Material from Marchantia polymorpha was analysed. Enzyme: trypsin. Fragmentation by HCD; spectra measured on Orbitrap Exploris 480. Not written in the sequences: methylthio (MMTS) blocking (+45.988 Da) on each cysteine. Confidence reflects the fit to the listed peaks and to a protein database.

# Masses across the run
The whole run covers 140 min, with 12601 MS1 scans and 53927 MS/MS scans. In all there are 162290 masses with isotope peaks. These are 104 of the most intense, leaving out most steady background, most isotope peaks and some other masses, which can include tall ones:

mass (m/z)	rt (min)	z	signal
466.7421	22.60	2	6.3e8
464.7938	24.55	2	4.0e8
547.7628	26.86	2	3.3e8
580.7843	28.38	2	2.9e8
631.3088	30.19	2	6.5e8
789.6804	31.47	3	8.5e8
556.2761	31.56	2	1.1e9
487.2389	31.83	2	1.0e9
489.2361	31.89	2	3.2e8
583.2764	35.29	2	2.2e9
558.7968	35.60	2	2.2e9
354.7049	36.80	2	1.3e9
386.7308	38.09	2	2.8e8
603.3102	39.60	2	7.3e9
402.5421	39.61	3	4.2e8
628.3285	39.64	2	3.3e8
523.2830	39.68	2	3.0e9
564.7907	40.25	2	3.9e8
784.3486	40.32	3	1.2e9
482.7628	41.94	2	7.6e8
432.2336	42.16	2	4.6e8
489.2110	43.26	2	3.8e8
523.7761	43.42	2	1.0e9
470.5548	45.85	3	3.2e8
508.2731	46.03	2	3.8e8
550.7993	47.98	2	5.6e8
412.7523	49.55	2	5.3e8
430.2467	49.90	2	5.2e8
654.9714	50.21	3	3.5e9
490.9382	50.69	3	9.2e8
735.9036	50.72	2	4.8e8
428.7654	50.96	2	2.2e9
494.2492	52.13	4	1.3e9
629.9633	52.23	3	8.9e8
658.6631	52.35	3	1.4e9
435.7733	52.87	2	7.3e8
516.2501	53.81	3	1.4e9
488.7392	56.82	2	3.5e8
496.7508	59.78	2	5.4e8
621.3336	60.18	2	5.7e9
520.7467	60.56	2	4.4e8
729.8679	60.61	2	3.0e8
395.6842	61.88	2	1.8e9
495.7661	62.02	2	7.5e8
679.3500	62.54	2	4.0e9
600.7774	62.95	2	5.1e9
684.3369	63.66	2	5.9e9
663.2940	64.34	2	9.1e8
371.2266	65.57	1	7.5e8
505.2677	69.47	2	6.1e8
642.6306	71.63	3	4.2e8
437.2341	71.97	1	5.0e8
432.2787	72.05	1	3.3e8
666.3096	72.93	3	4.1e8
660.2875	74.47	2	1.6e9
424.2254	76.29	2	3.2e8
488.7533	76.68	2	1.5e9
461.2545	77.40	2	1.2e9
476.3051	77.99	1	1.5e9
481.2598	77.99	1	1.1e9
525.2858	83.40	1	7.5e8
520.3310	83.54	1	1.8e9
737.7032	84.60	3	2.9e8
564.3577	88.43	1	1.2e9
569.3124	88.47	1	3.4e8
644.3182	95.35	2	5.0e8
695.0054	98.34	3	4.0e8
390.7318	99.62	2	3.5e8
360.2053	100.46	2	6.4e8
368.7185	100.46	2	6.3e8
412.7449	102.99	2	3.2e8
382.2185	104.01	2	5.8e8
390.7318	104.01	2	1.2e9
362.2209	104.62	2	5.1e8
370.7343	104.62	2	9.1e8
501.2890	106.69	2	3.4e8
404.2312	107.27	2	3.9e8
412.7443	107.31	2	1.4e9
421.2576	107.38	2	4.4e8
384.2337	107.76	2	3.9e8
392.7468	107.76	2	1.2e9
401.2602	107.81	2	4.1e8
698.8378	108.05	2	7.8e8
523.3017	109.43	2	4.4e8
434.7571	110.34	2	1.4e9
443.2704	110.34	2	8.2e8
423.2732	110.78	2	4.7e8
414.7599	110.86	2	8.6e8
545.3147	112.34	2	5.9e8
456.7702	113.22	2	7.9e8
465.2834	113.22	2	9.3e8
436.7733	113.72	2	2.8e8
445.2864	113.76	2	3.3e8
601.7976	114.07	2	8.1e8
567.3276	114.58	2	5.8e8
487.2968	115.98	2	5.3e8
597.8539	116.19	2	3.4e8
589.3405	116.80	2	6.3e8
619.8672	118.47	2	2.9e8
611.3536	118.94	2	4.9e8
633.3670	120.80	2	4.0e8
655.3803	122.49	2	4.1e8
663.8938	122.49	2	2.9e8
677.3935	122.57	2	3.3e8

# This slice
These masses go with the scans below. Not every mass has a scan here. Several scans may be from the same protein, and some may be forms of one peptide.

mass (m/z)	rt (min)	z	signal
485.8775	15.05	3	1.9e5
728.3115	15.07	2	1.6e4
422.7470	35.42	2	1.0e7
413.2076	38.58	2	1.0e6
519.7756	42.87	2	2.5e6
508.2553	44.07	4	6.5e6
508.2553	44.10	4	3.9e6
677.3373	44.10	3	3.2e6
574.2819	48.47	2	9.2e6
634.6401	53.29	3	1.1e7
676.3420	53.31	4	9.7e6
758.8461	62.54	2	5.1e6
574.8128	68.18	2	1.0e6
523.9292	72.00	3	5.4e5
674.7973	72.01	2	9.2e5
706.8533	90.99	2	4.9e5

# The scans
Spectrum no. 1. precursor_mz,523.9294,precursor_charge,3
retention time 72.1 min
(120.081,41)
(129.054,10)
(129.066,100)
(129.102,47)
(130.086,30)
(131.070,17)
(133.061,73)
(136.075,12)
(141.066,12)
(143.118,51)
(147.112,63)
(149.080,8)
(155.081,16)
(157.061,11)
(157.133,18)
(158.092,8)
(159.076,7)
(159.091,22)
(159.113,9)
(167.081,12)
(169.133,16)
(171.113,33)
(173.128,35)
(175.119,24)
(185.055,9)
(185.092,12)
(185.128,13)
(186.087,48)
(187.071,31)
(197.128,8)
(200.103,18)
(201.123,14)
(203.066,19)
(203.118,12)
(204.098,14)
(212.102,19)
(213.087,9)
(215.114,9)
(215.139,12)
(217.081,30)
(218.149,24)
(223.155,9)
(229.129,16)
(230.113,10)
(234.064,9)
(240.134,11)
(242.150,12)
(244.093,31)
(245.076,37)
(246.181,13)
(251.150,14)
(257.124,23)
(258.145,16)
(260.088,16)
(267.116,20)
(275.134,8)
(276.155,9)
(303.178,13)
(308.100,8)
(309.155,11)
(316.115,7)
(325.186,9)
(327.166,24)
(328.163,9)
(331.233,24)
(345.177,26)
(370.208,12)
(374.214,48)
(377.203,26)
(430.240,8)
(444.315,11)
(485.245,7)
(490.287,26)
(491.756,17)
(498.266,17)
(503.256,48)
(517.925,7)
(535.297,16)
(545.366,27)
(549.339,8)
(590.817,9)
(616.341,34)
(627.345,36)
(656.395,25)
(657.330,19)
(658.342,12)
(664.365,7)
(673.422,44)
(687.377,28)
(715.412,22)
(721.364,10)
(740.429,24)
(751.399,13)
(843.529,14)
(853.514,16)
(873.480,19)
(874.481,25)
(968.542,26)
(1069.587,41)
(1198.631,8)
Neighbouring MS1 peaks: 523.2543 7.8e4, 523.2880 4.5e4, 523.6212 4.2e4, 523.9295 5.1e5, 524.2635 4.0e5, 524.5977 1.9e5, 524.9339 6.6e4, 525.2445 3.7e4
Assigned peaks:
y1: 147.112
y2: 276.155
y3: 377.203
y4: 490.287
y5: 627.345
y6: 740.429
y7: 853.514
y8: 968.542
y9: 1069.587
y9²⁺: 535.297
y10: 1198.631
y11²⁺: 657.330
y13²⁺: 721.364
b2: 129.066
b3: 186.087
b4: 257.124
y1-H2O: 129.102
y1-NH3: 130.086
y2-H2O: 258.145
y10-H2O²⁺: 590.817
a3: 158.092
a4: 229.129
precursor-H2O³⁺: 517.925
AGA internal: 200.103
GAD internal: 244.093
ADE internal: 316.115
Peptide: GAGADETDLLHLTEK - 0.99
Source protein: Uncharacterized protein (MARPO_0082s0032, A0A2R6WK22)

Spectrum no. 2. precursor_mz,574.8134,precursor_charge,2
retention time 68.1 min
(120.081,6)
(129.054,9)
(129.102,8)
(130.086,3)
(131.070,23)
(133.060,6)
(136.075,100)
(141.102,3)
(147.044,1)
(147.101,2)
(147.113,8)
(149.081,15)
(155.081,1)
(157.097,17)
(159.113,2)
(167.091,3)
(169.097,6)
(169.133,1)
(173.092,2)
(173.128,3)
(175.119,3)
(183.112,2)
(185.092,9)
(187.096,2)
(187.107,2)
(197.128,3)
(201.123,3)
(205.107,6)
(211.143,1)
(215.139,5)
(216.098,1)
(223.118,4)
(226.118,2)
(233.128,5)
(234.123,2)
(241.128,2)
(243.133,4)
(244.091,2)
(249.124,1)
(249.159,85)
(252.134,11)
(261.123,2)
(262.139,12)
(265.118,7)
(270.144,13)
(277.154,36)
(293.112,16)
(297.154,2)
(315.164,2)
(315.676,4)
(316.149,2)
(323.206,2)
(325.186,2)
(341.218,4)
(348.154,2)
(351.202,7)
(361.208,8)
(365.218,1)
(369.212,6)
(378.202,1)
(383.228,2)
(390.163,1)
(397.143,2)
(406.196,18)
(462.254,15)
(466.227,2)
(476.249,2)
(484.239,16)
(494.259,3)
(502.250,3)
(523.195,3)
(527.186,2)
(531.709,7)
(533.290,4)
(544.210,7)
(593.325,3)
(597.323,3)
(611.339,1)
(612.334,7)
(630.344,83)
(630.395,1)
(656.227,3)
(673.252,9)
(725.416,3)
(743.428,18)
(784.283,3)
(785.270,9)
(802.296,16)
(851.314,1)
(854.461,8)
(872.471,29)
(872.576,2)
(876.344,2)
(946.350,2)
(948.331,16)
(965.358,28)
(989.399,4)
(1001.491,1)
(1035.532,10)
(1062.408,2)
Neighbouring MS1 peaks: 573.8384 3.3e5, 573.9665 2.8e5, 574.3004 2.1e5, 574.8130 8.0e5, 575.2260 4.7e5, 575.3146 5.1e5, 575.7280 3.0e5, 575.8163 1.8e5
Assigned peaks:
y1: 147.113
y2: 262.139
y3: 361.208
y4: 462.254
y5: 533.290
y6: 630.344
y6²⁺: 315.676
y7: 743.428
y8: 872.471
y9: 1035.532
b2: 277.154
b3: 406.196
y1-H2O: 129.102
y1-NH3: 130.086
y6-H2O: 612.334
y7-H2O: 725.416
y8-H2O: 854.461
a2: 249.159
a3: 378.202
PA-CO internal: 141.102
AT-H2O internal: 155.081
PA internal: 169.097
AT internal: 173.092
TV-CO internal: 173.128
TV-H2O internal: 183.112
TV internal: 201.123
LP internal: 211.143
EL-CO internal: 215.139
EL internal: 243.133
PAT-H2O internal: 252.134
YE-CO internal: 265.118
PAT internal: 270.144
YE internal: 293.112
TVD internal: 316.149
PATV internal: 369.212
LPAT internal: 383.228
PATVD internal: 484.239
immonium Y: 136.075
Peptide: LYELPATVDK - 0.99
Source protein: Ribosome biogenesis regulatory protein (AXG93_4620s2170, A0A176VYR5)

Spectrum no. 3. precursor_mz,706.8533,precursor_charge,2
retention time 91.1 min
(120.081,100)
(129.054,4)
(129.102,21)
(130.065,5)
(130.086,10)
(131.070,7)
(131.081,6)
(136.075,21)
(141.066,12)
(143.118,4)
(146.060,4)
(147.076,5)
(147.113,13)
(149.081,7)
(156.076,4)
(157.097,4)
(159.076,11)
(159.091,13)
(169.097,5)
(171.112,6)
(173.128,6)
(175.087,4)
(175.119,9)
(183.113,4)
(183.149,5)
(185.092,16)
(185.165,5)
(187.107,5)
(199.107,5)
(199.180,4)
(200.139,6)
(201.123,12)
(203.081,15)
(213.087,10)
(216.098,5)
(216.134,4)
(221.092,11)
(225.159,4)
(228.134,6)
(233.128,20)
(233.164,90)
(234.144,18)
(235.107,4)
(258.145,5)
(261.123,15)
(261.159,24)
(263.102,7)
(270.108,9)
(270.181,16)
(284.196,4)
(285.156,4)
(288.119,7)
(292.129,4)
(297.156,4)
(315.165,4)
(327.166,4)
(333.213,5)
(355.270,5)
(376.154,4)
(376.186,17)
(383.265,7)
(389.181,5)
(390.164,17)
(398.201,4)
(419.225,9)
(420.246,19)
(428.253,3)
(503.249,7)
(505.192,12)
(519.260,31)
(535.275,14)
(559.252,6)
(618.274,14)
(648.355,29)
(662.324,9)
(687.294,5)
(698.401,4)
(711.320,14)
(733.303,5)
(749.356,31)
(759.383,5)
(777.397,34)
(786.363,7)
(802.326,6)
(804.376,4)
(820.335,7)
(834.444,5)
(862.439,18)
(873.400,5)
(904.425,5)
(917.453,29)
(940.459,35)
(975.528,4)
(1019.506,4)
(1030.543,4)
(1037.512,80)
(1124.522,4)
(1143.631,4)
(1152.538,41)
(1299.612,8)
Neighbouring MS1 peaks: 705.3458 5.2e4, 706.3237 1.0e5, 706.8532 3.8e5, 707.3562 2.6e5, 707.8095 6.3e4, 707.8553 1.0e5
Assigned peaks:
y1: 147.113
y2: 234.144
y3: 333.213
y4: 420.246
y5: 535.275
y6: 648.355
y7: 777.397
y8: 940.459
y9: 1037.512
y9²⁺: 519.260
y10: 1152.538
y11: 1299.612
b2: 261.159
b3: 376.186
y1-H2O: 129.102
y1-NH3: 130.086
y2-H2O: 216.134
y7-H2O: 759.383
y9-H2O: 1019.506
a2: 233.164
SV-H2O internal: 169.097
DP-CO internal: 185.092
SV internal: 187.107
DP internal: 213.087
PY-CO internal: 233.128
FD-CO internal: 235.107
PY internal: 261.123
FD internal: 263.102
PYE internal: 390.164
PYEL internal: 503.249
DPYE internal: 505.192
PYELD internal: 618.274
immonium F: 120.081
immonium Y: 136.075
Peptide: LFDPYELDSVSK - 0.90
Source protein: Uncharacterized protein (MARPO_0082s0032, A0A2R6WK22)

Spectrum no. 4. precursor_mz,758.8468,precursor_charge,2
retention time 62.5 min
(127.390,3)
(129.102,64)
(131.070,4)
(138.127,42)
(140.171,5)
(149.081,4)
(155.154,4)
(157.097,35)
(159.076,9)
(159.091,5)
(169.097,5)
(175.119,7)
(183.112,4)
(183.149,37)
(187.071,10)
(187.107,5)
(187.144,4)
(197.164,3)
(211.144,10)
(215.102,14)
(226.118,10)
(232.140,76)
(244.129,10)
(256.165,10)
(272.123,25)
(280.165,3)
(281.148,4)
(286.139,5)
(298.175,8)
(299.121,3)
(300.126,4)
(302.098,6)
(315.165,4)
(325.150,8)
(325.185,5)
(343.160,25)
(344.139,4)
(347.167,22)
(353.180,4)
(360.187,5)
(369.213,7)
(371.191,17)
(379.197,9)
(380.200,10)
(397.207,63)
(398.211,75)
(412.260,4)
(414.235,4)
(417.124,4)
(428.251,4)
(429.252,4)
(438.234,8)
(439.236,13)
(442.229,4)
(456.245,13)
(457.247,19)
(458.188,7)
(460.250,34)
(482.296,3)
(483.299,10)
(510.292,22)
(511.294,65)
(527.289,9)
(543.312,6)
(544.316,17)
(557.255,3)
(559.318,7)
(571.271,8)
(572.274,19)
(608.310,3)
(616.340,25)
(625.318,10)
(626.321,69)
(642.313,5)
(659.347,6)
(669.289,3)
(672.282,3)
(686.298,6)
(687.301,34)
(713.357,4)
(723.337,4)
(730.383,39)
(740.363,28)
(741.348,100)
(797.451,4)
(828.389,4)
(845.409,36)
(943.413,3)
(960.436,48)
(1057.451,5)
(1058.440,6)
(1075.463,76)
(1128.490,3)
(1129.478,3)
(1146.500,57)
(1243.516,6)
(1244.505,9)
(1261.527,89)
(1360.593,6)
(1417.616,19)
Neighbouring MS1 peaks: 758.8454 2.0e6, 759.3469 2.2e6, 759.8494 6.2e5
Assigned peaks:
y1: 175.119
y2: 232.140
y3: 347.167
y4: 460.250
y5: 559.318
y6: 616.340
y7: 730.383
y8: 845.409
y9: 960.436
y10: 1075.463
y11: 1146.500
y12: 1261.527
y13: 1360.593
y14: 1417.616
b2: 157.097
b3: 256.165
b4: 371.191
b5: 442.229
b6: 557.255
b7: 672.282
b11: 1057.451
y7-NH3: 713.357
y8-NH3: 828.389
y9-NH3: 943.413
y10-NH3: 1058.440
y11-H2O: 1128.490
y11-NH3: 1129.478
y12-H2O: 1243.516
y12-NH3: 1244.505
b4-H2O: 353.180
a2: 129.102
a5: 414.235
DA-CO internal: 159.076
DA internal: 187.071
VD-CO internal: 187.107
VD internal: 215.102
GVD internal: 272.123
VDA internal: 286.139
DAD internal: 302.098
GVDA internal: 343.160
DADD internal: 417.124
Peptide: VGVDADDDNGVLDGR - 0.99
Source protein: PWI domain-containing protein (AXG93_4776s1050, A0A176VTI4)

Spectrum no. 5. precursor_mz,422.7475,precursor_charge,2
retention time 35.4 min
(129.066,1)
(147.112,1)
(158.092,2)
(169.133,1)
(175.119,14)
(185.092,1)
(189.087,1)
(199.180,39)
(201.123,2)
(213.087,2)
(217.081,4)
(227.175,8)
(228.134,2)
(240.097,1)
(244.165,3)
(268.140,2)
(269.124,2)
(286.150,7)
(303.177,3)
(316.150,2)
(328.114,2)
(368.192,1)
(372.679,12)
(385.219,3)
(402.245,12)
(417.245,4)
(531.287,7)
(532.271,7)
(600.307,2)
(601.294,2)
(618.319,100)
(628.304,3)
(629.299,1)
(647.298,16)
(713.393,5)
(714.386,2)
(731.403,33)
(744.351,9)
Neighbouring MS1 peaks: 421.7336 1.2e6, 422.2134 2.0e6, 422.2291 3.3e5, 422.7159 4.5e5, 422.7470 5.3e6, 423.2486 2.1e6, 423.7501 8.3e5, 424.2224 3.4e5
Assigned peaks:
y1: 175.119
y2: 303.177
y3: 402.245
y4: 531.287
y5: 618.319
y6: 731.403
b2: 227.175
y1-NH3: 158.092
y2-NH3: 286.150
y3-NH3: 385.219
y5-H2O: 600.307
y5-NH3: 601.294
y6-H2O: 713.393
a2: 199.180
SE-CO internal: 189.087
LS internal: 201.123
SE internal: 217.081
VQ internal: 228.134
SEV internal: 316.150
Peptide: ILSEVQR - 0.99
Source protein: PWI domain-containing protein (AXG93_4776s1050, A0A176VTI4)
Further peaks fit a co-eluting peptide: VPDDLER, 2+, precursor 422.21. Ions: y3 417.245, y4 532.271, y5 647.298, y6 744.351

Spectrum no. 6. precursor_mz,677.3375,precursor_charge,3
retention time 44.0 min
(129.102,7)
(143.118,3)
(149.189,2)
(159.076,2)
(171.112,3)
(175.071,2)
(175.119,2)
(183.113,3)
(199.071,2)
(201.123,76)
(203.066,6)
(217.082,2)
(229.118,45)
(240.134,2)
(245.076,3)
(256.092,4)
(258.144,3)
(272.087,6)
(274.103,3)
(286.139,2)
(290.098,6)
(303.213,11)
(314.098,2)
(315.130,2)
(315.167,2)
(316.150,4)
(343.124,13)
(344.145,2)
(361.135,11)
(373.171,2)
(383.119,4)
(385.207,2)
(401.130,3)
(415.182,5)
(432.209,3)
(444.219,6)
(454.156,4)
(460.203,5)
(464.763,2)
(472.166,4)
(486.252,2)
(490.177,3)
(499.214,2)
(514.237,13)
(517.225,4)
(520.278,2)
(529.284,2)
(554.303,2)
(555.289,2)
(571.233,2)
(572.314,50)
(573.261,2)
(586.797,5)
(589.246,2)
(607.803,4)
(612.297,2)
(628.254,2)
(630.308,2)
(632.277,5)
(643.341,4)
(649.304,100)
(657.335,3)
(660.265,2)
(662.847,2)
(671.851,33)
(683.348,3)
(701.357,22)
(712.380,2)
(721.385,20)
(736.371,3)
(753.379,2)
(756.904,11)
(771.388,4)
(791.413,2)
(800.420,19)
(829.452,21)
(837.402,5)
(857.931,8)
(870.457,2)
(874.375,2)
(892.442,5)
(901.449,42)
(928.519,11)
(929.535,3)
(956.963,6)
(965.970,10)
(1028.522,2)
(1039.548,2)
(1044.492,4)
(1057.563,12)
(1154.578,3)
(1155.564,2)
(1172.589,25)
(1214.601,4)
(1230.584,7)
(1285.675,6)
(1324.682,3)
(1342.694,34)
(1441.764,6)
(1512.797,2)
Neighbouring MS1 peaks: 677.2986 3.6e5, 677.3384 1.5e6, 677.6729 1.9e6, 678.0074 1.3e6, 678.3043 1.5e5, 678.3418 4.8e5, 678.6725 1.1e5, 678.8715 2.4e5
Assigned peaks:
y2: 303.213
y5: 572.314
y6: 701.357
y7: 829.452
y8: 928.519
y8²⁺: 464.763
y9: 1057.563
y9²⁺: 529.284
y10: 1172.589
y10²⁺: 586.797
y11: 1285.675
y11²⁺: 643.341
y12: 1342.694
y12²⁺: 671.851
y13: 1441.764
y13²⁺: 721.385
y14: 1512.797
y14²⁺: 756.904
y15²⁺: 800.420
y16²⁺: 857.931
y17²⁺: 901.449
y18²⁺: 965.970
b2: 229.118
b3: 316.150
b6: 589.246
y1-H2O: 129.102
y5-H2O: 554.303
y5-NH3: 555.289
y6-H2O: 683.348
y9-H2O: 1039.548
y9-H2O²⁺: 520.278
y10-H2O: 1154.578
y10-NH3: 1155.564
y12-H2O: 1324.682
y12-H2O²⁺: 662.847
y13-H2O²⁺: 712.380
y15-H2O²⁺: 791.413
y17-H2O²⁺: 892.442
y18-H2O²⁺: 956.963
b6-H2O: 571.233
a2: 201.123
AV-CO internal: 143.118
SA internal: 159.076
AV internal: 171.112
SD-CO internal: 175.071
ES-H2O internal: 199.071
SD internal: 203.066
ES internal: 217.082
KE-H2O internal: 240.134
DE internal: 245.076
DSA-H2O internal: 256.092
KE internal: 258.144
SDS-H2O internal: 272.087
DSA internal: 274.103
GID internal: 286.139
SDS internal: 290.098
SAVG internal: 315.167
DEV internal: 344.145
SDSA internal: 361.135
DSAV internal: 373.171
VGID internal: 385.207
GIDE internal: 415.182
EVKE internal: 486.252
Peptide: VESDSAVGIDEVKEPGDRK - 0.99
Source protein: PWI domain-containing protein (AXG93_4776s1050, A0A176VTI4)

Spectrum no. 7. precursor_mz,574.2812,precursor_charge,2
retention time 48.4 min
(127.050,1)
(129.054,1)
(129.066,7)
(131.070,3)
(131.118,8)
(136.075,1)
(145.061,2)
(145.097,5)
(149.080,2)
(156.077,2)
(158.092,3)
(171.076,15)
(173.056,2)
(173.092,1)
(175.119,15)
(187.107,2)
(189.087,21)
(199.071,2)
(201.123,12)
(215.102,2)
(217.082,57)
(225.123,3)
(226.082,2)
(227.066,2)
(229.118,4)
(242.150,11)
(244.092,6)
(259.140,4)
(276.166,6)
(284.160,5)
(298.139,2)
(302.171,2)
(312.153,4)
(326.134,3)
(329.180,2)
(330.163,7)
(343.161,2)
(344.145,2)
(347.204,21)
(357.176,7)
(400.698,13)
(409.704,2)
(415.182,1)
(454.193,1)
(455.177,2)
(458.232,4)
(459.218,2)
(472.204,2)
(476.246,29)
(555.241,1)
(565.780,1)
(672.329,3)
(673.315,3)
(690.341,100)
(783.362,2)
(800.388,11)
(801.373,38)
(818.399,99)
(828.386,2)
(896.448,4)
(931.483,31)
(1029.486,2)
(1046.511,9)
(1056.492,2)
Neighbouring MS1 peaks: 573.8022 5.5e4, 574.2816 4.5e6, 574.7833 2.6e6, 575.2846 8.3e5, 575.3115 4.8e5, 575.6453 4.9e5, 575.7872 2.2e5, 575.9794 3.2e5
Assigned peaks:
y1: 175.119
y2: 276.166
y3: 347.204
y4: 476.246
y6: 690.341
y7: 818.399
y7²⁺: 409.704
y8: 931.483
y9: 1046.511
b2: 217.082
b3: 330.163
y1-NH3: 158.092
y2-NH3: 259.140
y4-H2O: 458.232
y4-NH3: 459.218
y6-NH3: 673.315
y7-H2O: 800.388
y7-H2O²⁺: 400.698
y9-NH3: 1029.486
b2-H2O: 199.071
b3-H2O: 312.153
b5-H2O: 555.241
a2: 189.087
a3: 302.171
AT-CO internal: 145.097
AT internal: 173.092
DV-CO internal: 187.107
DI-CO internal: 201.123
DV internal: 215.102
DI internal: 229.118
IQ internal: 242.150
QD internal: 244.092
DVE-H2O internal: 326.134
QDV internal: 343.161
DVE internal: 344.145
DIQ internal: 357.176
DVEA internal: 415.182
DIQD internal: 472.204
Peptide: TDIQDVEATR - 0.99
Source protein: PWI domain-containing protein (AXG93_4776s1050, A0A176VTI4)

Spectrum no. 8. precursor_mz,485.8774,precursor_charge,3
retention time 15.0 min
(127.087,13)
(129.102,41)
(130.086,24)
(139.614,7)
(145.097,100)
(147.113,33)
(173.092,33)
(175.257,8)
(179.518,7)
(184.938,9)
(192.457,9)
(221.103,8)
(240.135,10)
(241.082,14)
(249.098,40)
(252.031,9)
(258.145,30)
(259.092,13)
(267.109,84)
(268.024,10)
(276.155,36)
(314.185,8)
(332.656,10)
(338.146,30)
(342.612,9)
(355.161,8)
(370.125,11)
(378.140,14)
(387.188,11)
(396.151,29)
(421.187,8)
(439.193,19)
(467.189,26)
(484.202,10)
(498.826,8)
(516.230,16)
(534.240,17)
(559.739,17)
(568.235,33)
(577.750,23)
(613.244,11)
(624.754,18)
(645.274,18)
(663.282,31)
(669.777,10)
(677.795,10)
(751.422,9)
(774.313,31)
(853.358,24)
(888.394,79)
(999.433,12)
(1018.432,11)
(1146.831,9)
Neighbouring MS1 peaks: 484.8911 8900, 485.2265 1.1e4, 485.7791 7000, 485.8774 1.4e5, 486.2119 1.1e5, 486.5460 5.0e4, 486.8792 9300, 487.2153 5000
Assigned peaks:
y1: 147.113
y2: 276.155
y4: 534.240
y5: 663.282
y7: 888.394
y9²⁺: 577.750
y11²⁺: 677.795
b2: 173.092
b4: 439.193
b5: 568.235
y1-H2O: 129.102
y1-NH3: 130.086
y2-H2O: 258.145
y3-H2O: 387.188
y4-H2O: 516.230
y5-H2O: 645.274
y6-NH3: 774.313
y8-H2O: 999.433
b4-H2O: 421.187
a2: 145.097
EE-H2O internal: 241.082
EH-H2O internal: 249.098
EE internal: 259.092
EH internal: 267.109
AEH internal: 338.146
EPQ internal: 355.161
EHE-H2O internal: 378.140
EHE internal: 396.151
AEHE internal: 467.189
EPQE internal: 484.202
PQEEE internal: 613.244
Peptide: TAEHEPQEEEEK - 0.99
Source protein: Uncharacterized protein (AXG93_48s1150, A0A176VVI4)

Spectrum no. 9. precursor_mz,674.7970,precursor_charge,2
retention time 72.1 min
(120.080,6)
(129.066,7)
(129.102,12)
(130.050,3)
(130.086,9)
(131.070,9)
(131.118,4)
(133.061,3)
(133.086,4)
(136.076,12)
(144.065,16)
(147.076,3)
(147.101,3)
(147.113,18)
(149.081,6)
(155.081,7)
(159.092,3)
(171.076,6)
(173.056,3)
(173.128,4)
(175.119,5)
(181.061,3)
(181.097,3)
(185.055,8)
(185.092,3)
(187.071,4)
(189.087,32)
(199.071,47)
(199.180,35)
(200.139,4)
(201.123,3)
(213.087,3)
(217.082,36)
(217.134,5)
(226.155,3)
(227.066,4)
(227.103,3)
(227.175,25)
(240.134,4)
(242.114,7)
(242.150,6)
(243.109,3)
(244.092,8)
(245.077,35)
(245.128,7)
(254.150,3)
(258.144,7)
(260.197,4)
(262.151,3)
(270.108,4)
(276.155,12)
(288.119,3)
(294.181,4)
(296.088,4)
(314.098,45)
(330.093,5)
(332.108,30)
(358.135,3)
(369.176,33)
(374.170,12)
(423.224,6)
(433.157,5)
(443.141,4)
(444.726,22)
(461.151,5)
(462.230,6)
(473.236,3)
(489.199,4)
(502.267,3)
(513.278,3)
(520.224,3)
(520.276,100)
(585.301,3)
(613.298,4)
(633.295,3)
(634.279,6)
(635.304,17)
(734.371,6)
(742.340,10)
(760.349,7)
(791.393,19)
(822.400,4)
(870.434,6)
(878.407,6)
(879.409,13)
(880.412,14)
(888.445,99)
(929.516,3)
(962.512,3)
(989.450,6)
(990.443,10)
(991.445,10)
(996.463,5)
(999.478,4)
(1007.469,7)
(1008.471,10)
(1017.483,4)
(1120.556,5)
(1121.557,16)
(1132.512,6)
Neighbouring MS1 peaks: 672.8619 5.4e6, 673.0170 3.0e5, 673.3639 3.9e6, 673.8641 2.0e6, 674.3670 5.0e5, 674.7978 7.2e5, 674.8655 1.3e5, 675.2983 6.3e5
Assigned peaks:
y1: 147.113
y2: 276.155
y3: 423.224
y4: 520.276
y5: 635.304
y6: 734.371
y7: 791.393
y8: 888.445
y8²⁺: 444.726
y9: 1017.483
y10: 1132.512
b2: 217.082
b3: 332.108
b4: 461.151
y1-H2O: 129.102
y1-NH3: 130.086
y2-H2O: 258.144
y4-H2O: 502.267
y8-H2O: 870.434
y9-H2O: 999.478
b2-H2O: 199.071
b3-H2O: 314.098
b4-H2O: 443.141
a2: 189.087
a4: 433.157
PG internal: 155.081
DP-CO internal: 185.092
DP internal: 213.087
PF-CO internal: 217.134
DE-H2O internal: 227.066
EP internal: 227.103
DE internal: 245.077
PF internal: 245.128
PGV internal: 254.150
PGVD internal: 369.176
PFE internal: 374.170
DPFE internal: 489.199
PGVDPF internal: 613.298
immonium F: 120.080
Peptide: DTDEPGVDPFEK - 0.99
Source protein: Ribosome biogenesis regulatory protein (AXG93_4620s2170, A0A176VYR5)

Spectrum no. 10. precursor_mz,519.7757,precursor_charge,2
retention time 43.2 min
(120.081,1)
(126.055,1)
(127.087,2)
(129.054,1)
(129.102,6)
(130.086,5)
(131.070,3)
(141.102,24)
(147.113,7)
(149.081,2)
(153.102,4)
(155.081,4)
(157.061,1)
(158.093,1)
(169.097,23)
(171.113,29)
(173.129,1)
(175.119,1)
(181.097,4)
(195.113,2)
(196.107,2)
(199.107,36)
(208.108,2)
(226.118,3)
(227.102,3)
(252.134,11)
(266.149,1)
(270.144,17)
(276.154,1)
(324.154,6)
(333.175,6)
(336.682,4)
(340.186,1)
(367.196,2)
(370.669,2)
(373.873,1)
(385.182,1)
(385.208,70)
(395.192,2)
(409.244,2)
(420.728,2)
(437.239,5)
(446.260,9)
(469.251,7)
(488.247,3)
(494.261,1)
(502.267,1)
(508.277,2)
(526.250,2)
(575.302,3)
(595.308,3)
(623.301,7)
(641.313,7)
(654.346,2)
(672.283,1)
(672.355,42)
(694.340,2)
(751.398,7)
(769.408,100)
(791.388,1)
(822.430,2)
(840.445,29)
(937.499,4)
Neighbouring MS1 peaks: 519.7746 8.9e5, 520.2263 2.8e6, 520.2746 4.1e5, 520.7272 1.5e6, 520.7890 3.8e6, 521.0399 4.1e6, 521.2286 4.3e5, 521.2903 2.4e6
Assigned peaks:
y1: 147.113
y2: 276.154
y3: 333.175
y4: 446.260
y5: 575.302
y6: 672.355
y6²⁺: 336.682
y7: 769.408
y7²⁺: 385.208
y8: 840.445
y8²⁺: 420.728
y9: 937.499
y9²⁺: 469.251
b2: 199.107
b3: 270.144
b4: 367.196
y1-H2O: 129.102
y1-NH3: 130.086
y6-H2O: 654.346
y7-H2O: 751.398
y8-H2O: 822.430
b2-H2O: 181.097
b3-H2O: 252.134
a2: 171.113
PA-CO internal: 141.102
PA internal: 169.097
PP internal: 195.113
PE internal: 227.102
PAP internal: 266.149
PPE internal: 324.154
PEI internal: 340.186
APPE internal: 395.192
PPEI internal: 437.239
PPEIG internal: 494.261
PEIGE internal: 526.250
PPEIGE internal: 623.301
Peptide: TPAPPEIGEK - 0.99
Source protein: Nucleoporin Nup133/Nup155-like N-terminal domain-containing protein (Mp_1g23960, A0AAF6ATN5)

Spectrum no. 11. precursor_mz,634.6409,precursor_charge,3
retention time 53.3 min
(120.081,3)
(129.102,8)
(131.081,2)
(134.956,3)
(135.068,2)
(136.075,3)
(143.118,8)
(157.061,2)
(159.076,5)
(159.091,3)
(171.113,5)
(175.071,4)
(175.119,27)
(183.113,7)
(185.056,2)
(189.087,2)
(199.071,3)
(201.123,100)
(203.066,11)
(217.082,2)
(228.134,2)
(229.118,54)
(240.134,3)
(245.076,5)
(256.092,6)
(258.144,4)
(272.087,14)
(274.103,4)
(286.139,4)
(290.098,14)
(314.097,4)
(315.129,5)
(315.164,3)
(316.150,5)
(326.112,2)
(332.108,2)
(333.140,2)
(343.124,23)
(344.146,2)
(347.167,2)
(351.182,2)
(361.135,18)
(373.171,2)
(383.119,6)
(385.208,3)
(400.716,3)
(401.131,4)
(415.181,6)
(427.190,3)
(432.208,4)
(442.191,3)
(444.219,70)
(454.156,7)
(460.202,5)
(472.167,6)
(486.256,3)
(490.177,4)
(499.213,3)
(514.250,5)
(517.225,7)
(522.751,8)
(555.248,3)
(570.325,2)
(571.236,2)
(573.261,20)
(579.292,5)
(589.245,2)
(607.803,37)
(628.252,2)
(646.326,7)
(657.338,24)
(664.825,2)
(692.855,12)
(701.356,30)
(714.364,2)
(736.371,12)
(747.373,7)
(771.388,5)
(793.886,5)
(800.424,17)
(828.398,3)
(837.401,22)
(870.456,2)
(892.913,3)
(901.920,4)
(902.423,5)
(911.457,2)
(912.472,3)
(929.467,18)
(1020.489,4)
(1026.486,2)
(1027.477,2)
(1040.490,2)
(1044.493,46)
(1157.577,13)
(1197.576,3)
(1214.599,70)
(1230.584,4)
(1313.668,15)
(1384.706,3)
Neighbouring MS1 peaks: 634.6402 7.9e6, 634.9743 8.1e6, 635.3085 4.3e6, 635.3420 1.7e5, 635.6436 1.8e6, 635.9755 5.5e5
Relative to scan 6, the neutral mass is about 128.09 Da lighter. The peaks in common include scan 6's b2, b3 and b6. Shifted by that mass: scan 6's y2 to 175.119 (y1 here), y5 to 444.219 (y4 here), y6 to 573.261 (y5 here), y7 to 701.356 (y6 here), y8 to 800.424 (y7 here).
Assigned peaks:
y1: 175.119
y3: 347.167
y4: 444.219
y5: 573.261
y6: 701.356
y6²⁺: 351.182
y7: 800.424
y7²⁺: 400.716
y8: 929.467
y9: 1044.493
y9²⁺: 522.751
y10: 1157.577
y10²⁺: 579.292
y11: 1214.599
y11²⁺: 607.803
y12: 1313.668
y12²⁺: 657.338
y13: 1384.706
y13²⁺: 692.855
y14²⁺: 736.371
y15²⁺: 793.886
y16²⁺: 837.401
y17²⁺: 901.920
b2: 229.118
b3: 316.150
b6: 589.245
y4-NH3: 427.190
y5-H2O: 555.248
y8-H2O: 911.457
y9-H2O: 1026.486
y11-NH3: 1197.576
y16-H2O²⁺: 828.398
y17-H2O²⁺: 892.913
b6-H2O: 571.236
a2: 201.123
SA-CO internal: 131.081
AV-CO internal: 143.118
SA internal: 159.076
AV internal: 171.113
SD-CO internal: 175.071
SD-H2O internal: 185.056
ES-CO internal: 189.087
ES-H2O internal: 199.071
SD internal: 203.066
ES internal: 217.082
AVG internal: 228.134
KE-H2O internal: 240.134
DE internal: 245.076
DSA-H2O internal: 256.092
KE internal: 258.144
SDS-H2O internal: 272.087
DSA internal: 274.103
GID internal: 286.139
SDS internal: 290.098
ESD-H2O internal: 314.097
SAVG internal: 315.164
ESD internal: 332.108
DEV internal: 344.146
SDSA internal: 361.135
DSAV internal: 373.171
VGID internal: 385.208
GIDE internal: 415.181
EVKE internal: 486.256
y17²⁺+i: 902.423
Peptide: VESDSAVGIDEVKEPGDR - 0.99
Source protein: PWI domain-containing protein (AXG93_4776s1050, A0A176VTI4)

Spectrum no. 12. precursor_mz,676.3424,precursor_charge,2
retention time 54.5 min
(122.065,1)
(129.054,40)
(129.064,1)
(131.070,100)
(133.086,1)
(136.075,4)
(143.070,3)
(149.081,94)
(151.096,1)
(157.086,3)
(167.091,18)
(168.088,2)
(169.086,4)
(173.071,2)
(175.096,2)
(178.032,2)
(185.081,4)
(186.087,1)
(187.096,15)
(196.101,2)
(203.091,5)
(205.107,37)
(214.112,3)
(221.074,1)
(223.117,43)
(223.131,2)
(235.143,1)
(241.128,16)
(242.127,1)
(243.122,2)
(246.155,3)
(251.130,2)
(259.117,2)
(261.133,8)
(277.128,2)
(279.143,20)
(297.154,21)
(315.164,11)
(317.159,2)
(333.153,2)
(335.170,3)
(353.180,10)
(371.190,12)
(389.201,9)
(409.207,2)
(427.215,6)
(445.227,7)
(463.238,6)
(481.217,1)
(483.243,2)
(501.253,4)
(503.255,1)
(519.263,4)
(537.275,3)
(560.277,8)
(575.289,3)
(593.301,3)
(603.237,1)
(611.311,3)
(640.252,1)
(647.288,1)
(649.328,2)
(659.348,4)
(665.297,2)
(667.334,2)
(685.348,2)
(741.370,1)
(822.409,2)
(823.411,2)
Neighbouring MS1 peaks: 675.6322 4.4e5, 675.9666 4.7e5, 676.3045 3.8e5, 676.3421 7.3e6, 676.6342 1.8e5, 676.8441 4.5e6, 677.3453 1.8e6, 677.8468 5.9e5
Assigned peaks: none
Peptide: unknown

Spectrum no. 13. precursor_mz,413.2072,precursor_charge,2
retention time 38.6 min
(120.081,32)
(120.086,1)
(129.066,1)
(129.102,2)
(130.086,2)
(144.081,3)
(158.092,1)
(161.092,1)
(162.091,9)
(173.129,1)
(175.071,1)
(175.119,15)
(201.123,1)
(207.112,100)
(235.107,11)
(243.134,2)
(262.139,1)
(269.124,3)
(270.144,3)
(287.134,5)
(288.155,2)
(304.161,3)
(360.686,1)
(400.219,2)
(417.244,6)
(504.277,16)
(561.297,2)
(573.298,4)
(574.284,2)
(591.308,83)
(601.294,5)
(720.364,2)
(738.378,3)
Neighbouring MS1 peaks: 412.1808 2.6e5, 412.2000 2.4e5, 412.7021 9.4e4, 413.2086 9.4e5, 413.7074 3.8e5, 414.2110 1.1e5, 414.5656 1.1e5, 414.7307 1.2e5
Assigned peaks:
y1: 175.119
y2: 304.161
y3: 417.244
y4: 504.277
y5: 591.308
y6: 738.378
b2: 235.107
y1-NH3: 158.092
y2-NH3: 287.134
y3-NH3: 400.219
y5-H2O: 573.298
y5-NH3: 574.284
y6-H2O: 720.364
y6-H2O²⁺: 360.686
a2: 207.112
SI-CO internal: 173.129
SS internal: 175.071
SI internal: 201.123
IE internal: 243.134
SSI-H2O internal: 270.144
SSI internal: 288.155
immonium F: 120.081
Peptide: SFSSIER - 0.99
Source protein: Uncharacterized protein (MARPO_0082s0032, A0A2R6WK22)

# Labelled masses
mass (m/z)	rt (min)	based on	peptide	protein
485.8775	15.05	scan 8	TAEHEPQEEEEK	Uncharacterized protein (A0A176VVI4)
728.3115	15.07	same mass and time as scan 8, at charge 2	TAEHEPQEEEEK	Uncharacterized protein (A0A176VVI4)
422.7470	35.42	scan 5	ILSEVQR	PWI domain-containing protein (A0A176VTI4)
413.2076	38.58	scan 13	SFSSIER	Uncharacterized protein (A0A2R6WK22)
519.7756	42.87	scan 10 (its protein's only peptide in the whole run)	TPAPPEIGEK	Nucleoporin Nup133/Nup155-like N-terminal domain-containing protein (A0AAF6ATN5) (rests on one peptide)
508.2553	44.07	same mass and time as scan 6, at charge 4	VESDSAVGIDEVKEPGDRK	PWI domain-containing protein (A0A176VTI4)
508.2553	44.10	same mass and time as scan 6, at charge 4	VESDSAVGIDEVKEPGDRK	PWI domain-containing protein (A0A176VTI4)
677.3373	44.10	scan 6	VESDSAVGIDEVKEPGDRK	PWI domain-containing protein (A0A176VTI4)
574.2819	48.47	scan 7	TDIQDVEATR	PWI domain-containing protein (A0A176VTI4)
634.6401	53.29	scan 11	VESDSAVGIDEVKEPGDR	PWI domain-containing protein (A0A176VTI4)
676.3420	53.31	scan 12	unknown	-
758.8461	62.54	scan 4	VGVDADDDNGVLDGR	PWI domain-containing protein (A0A176VTI4)
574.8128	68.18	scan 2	LYELPATVDK	Ribosome biogenesis regulatory protein (A0A176VYR5)
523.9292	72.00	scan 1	GAGADETDLLHLTEK	Uncharacterized protein (A0A2R6WK22)
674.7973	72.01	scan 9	DTDEPGVDPFEK	Ribosome biogenesis regulatory protein (A0A176VYR5)
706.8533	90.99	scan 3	LFDPYELDSVSK	Uncharacterized protein (A0A2R6WK22)

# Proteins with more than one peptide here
- Scans 1, 3 and 13: 3 peptides of Uncharacterized protein (MARPO_0082s0032, A0A2R6WK22). These scans cover residues 15-29, 152-163 and 298-304 of its 318 residues.
- Scans 2 and 9: 2 peptides of Ribosome biogenesis regulatory protein (AXG93_4620s2170, A0A176VYR5). These scans cover residues 63-72 and 149-160 of its 378 residues.
- Scans 4, 5, 6, 7 and 11: 5 peptides of PWI domain-containing protein (AXG93_4776s1050, A0A176VTI4). These scans cover residues 140-146, 492-501, 512-530 and 619-633 of its 688 residues.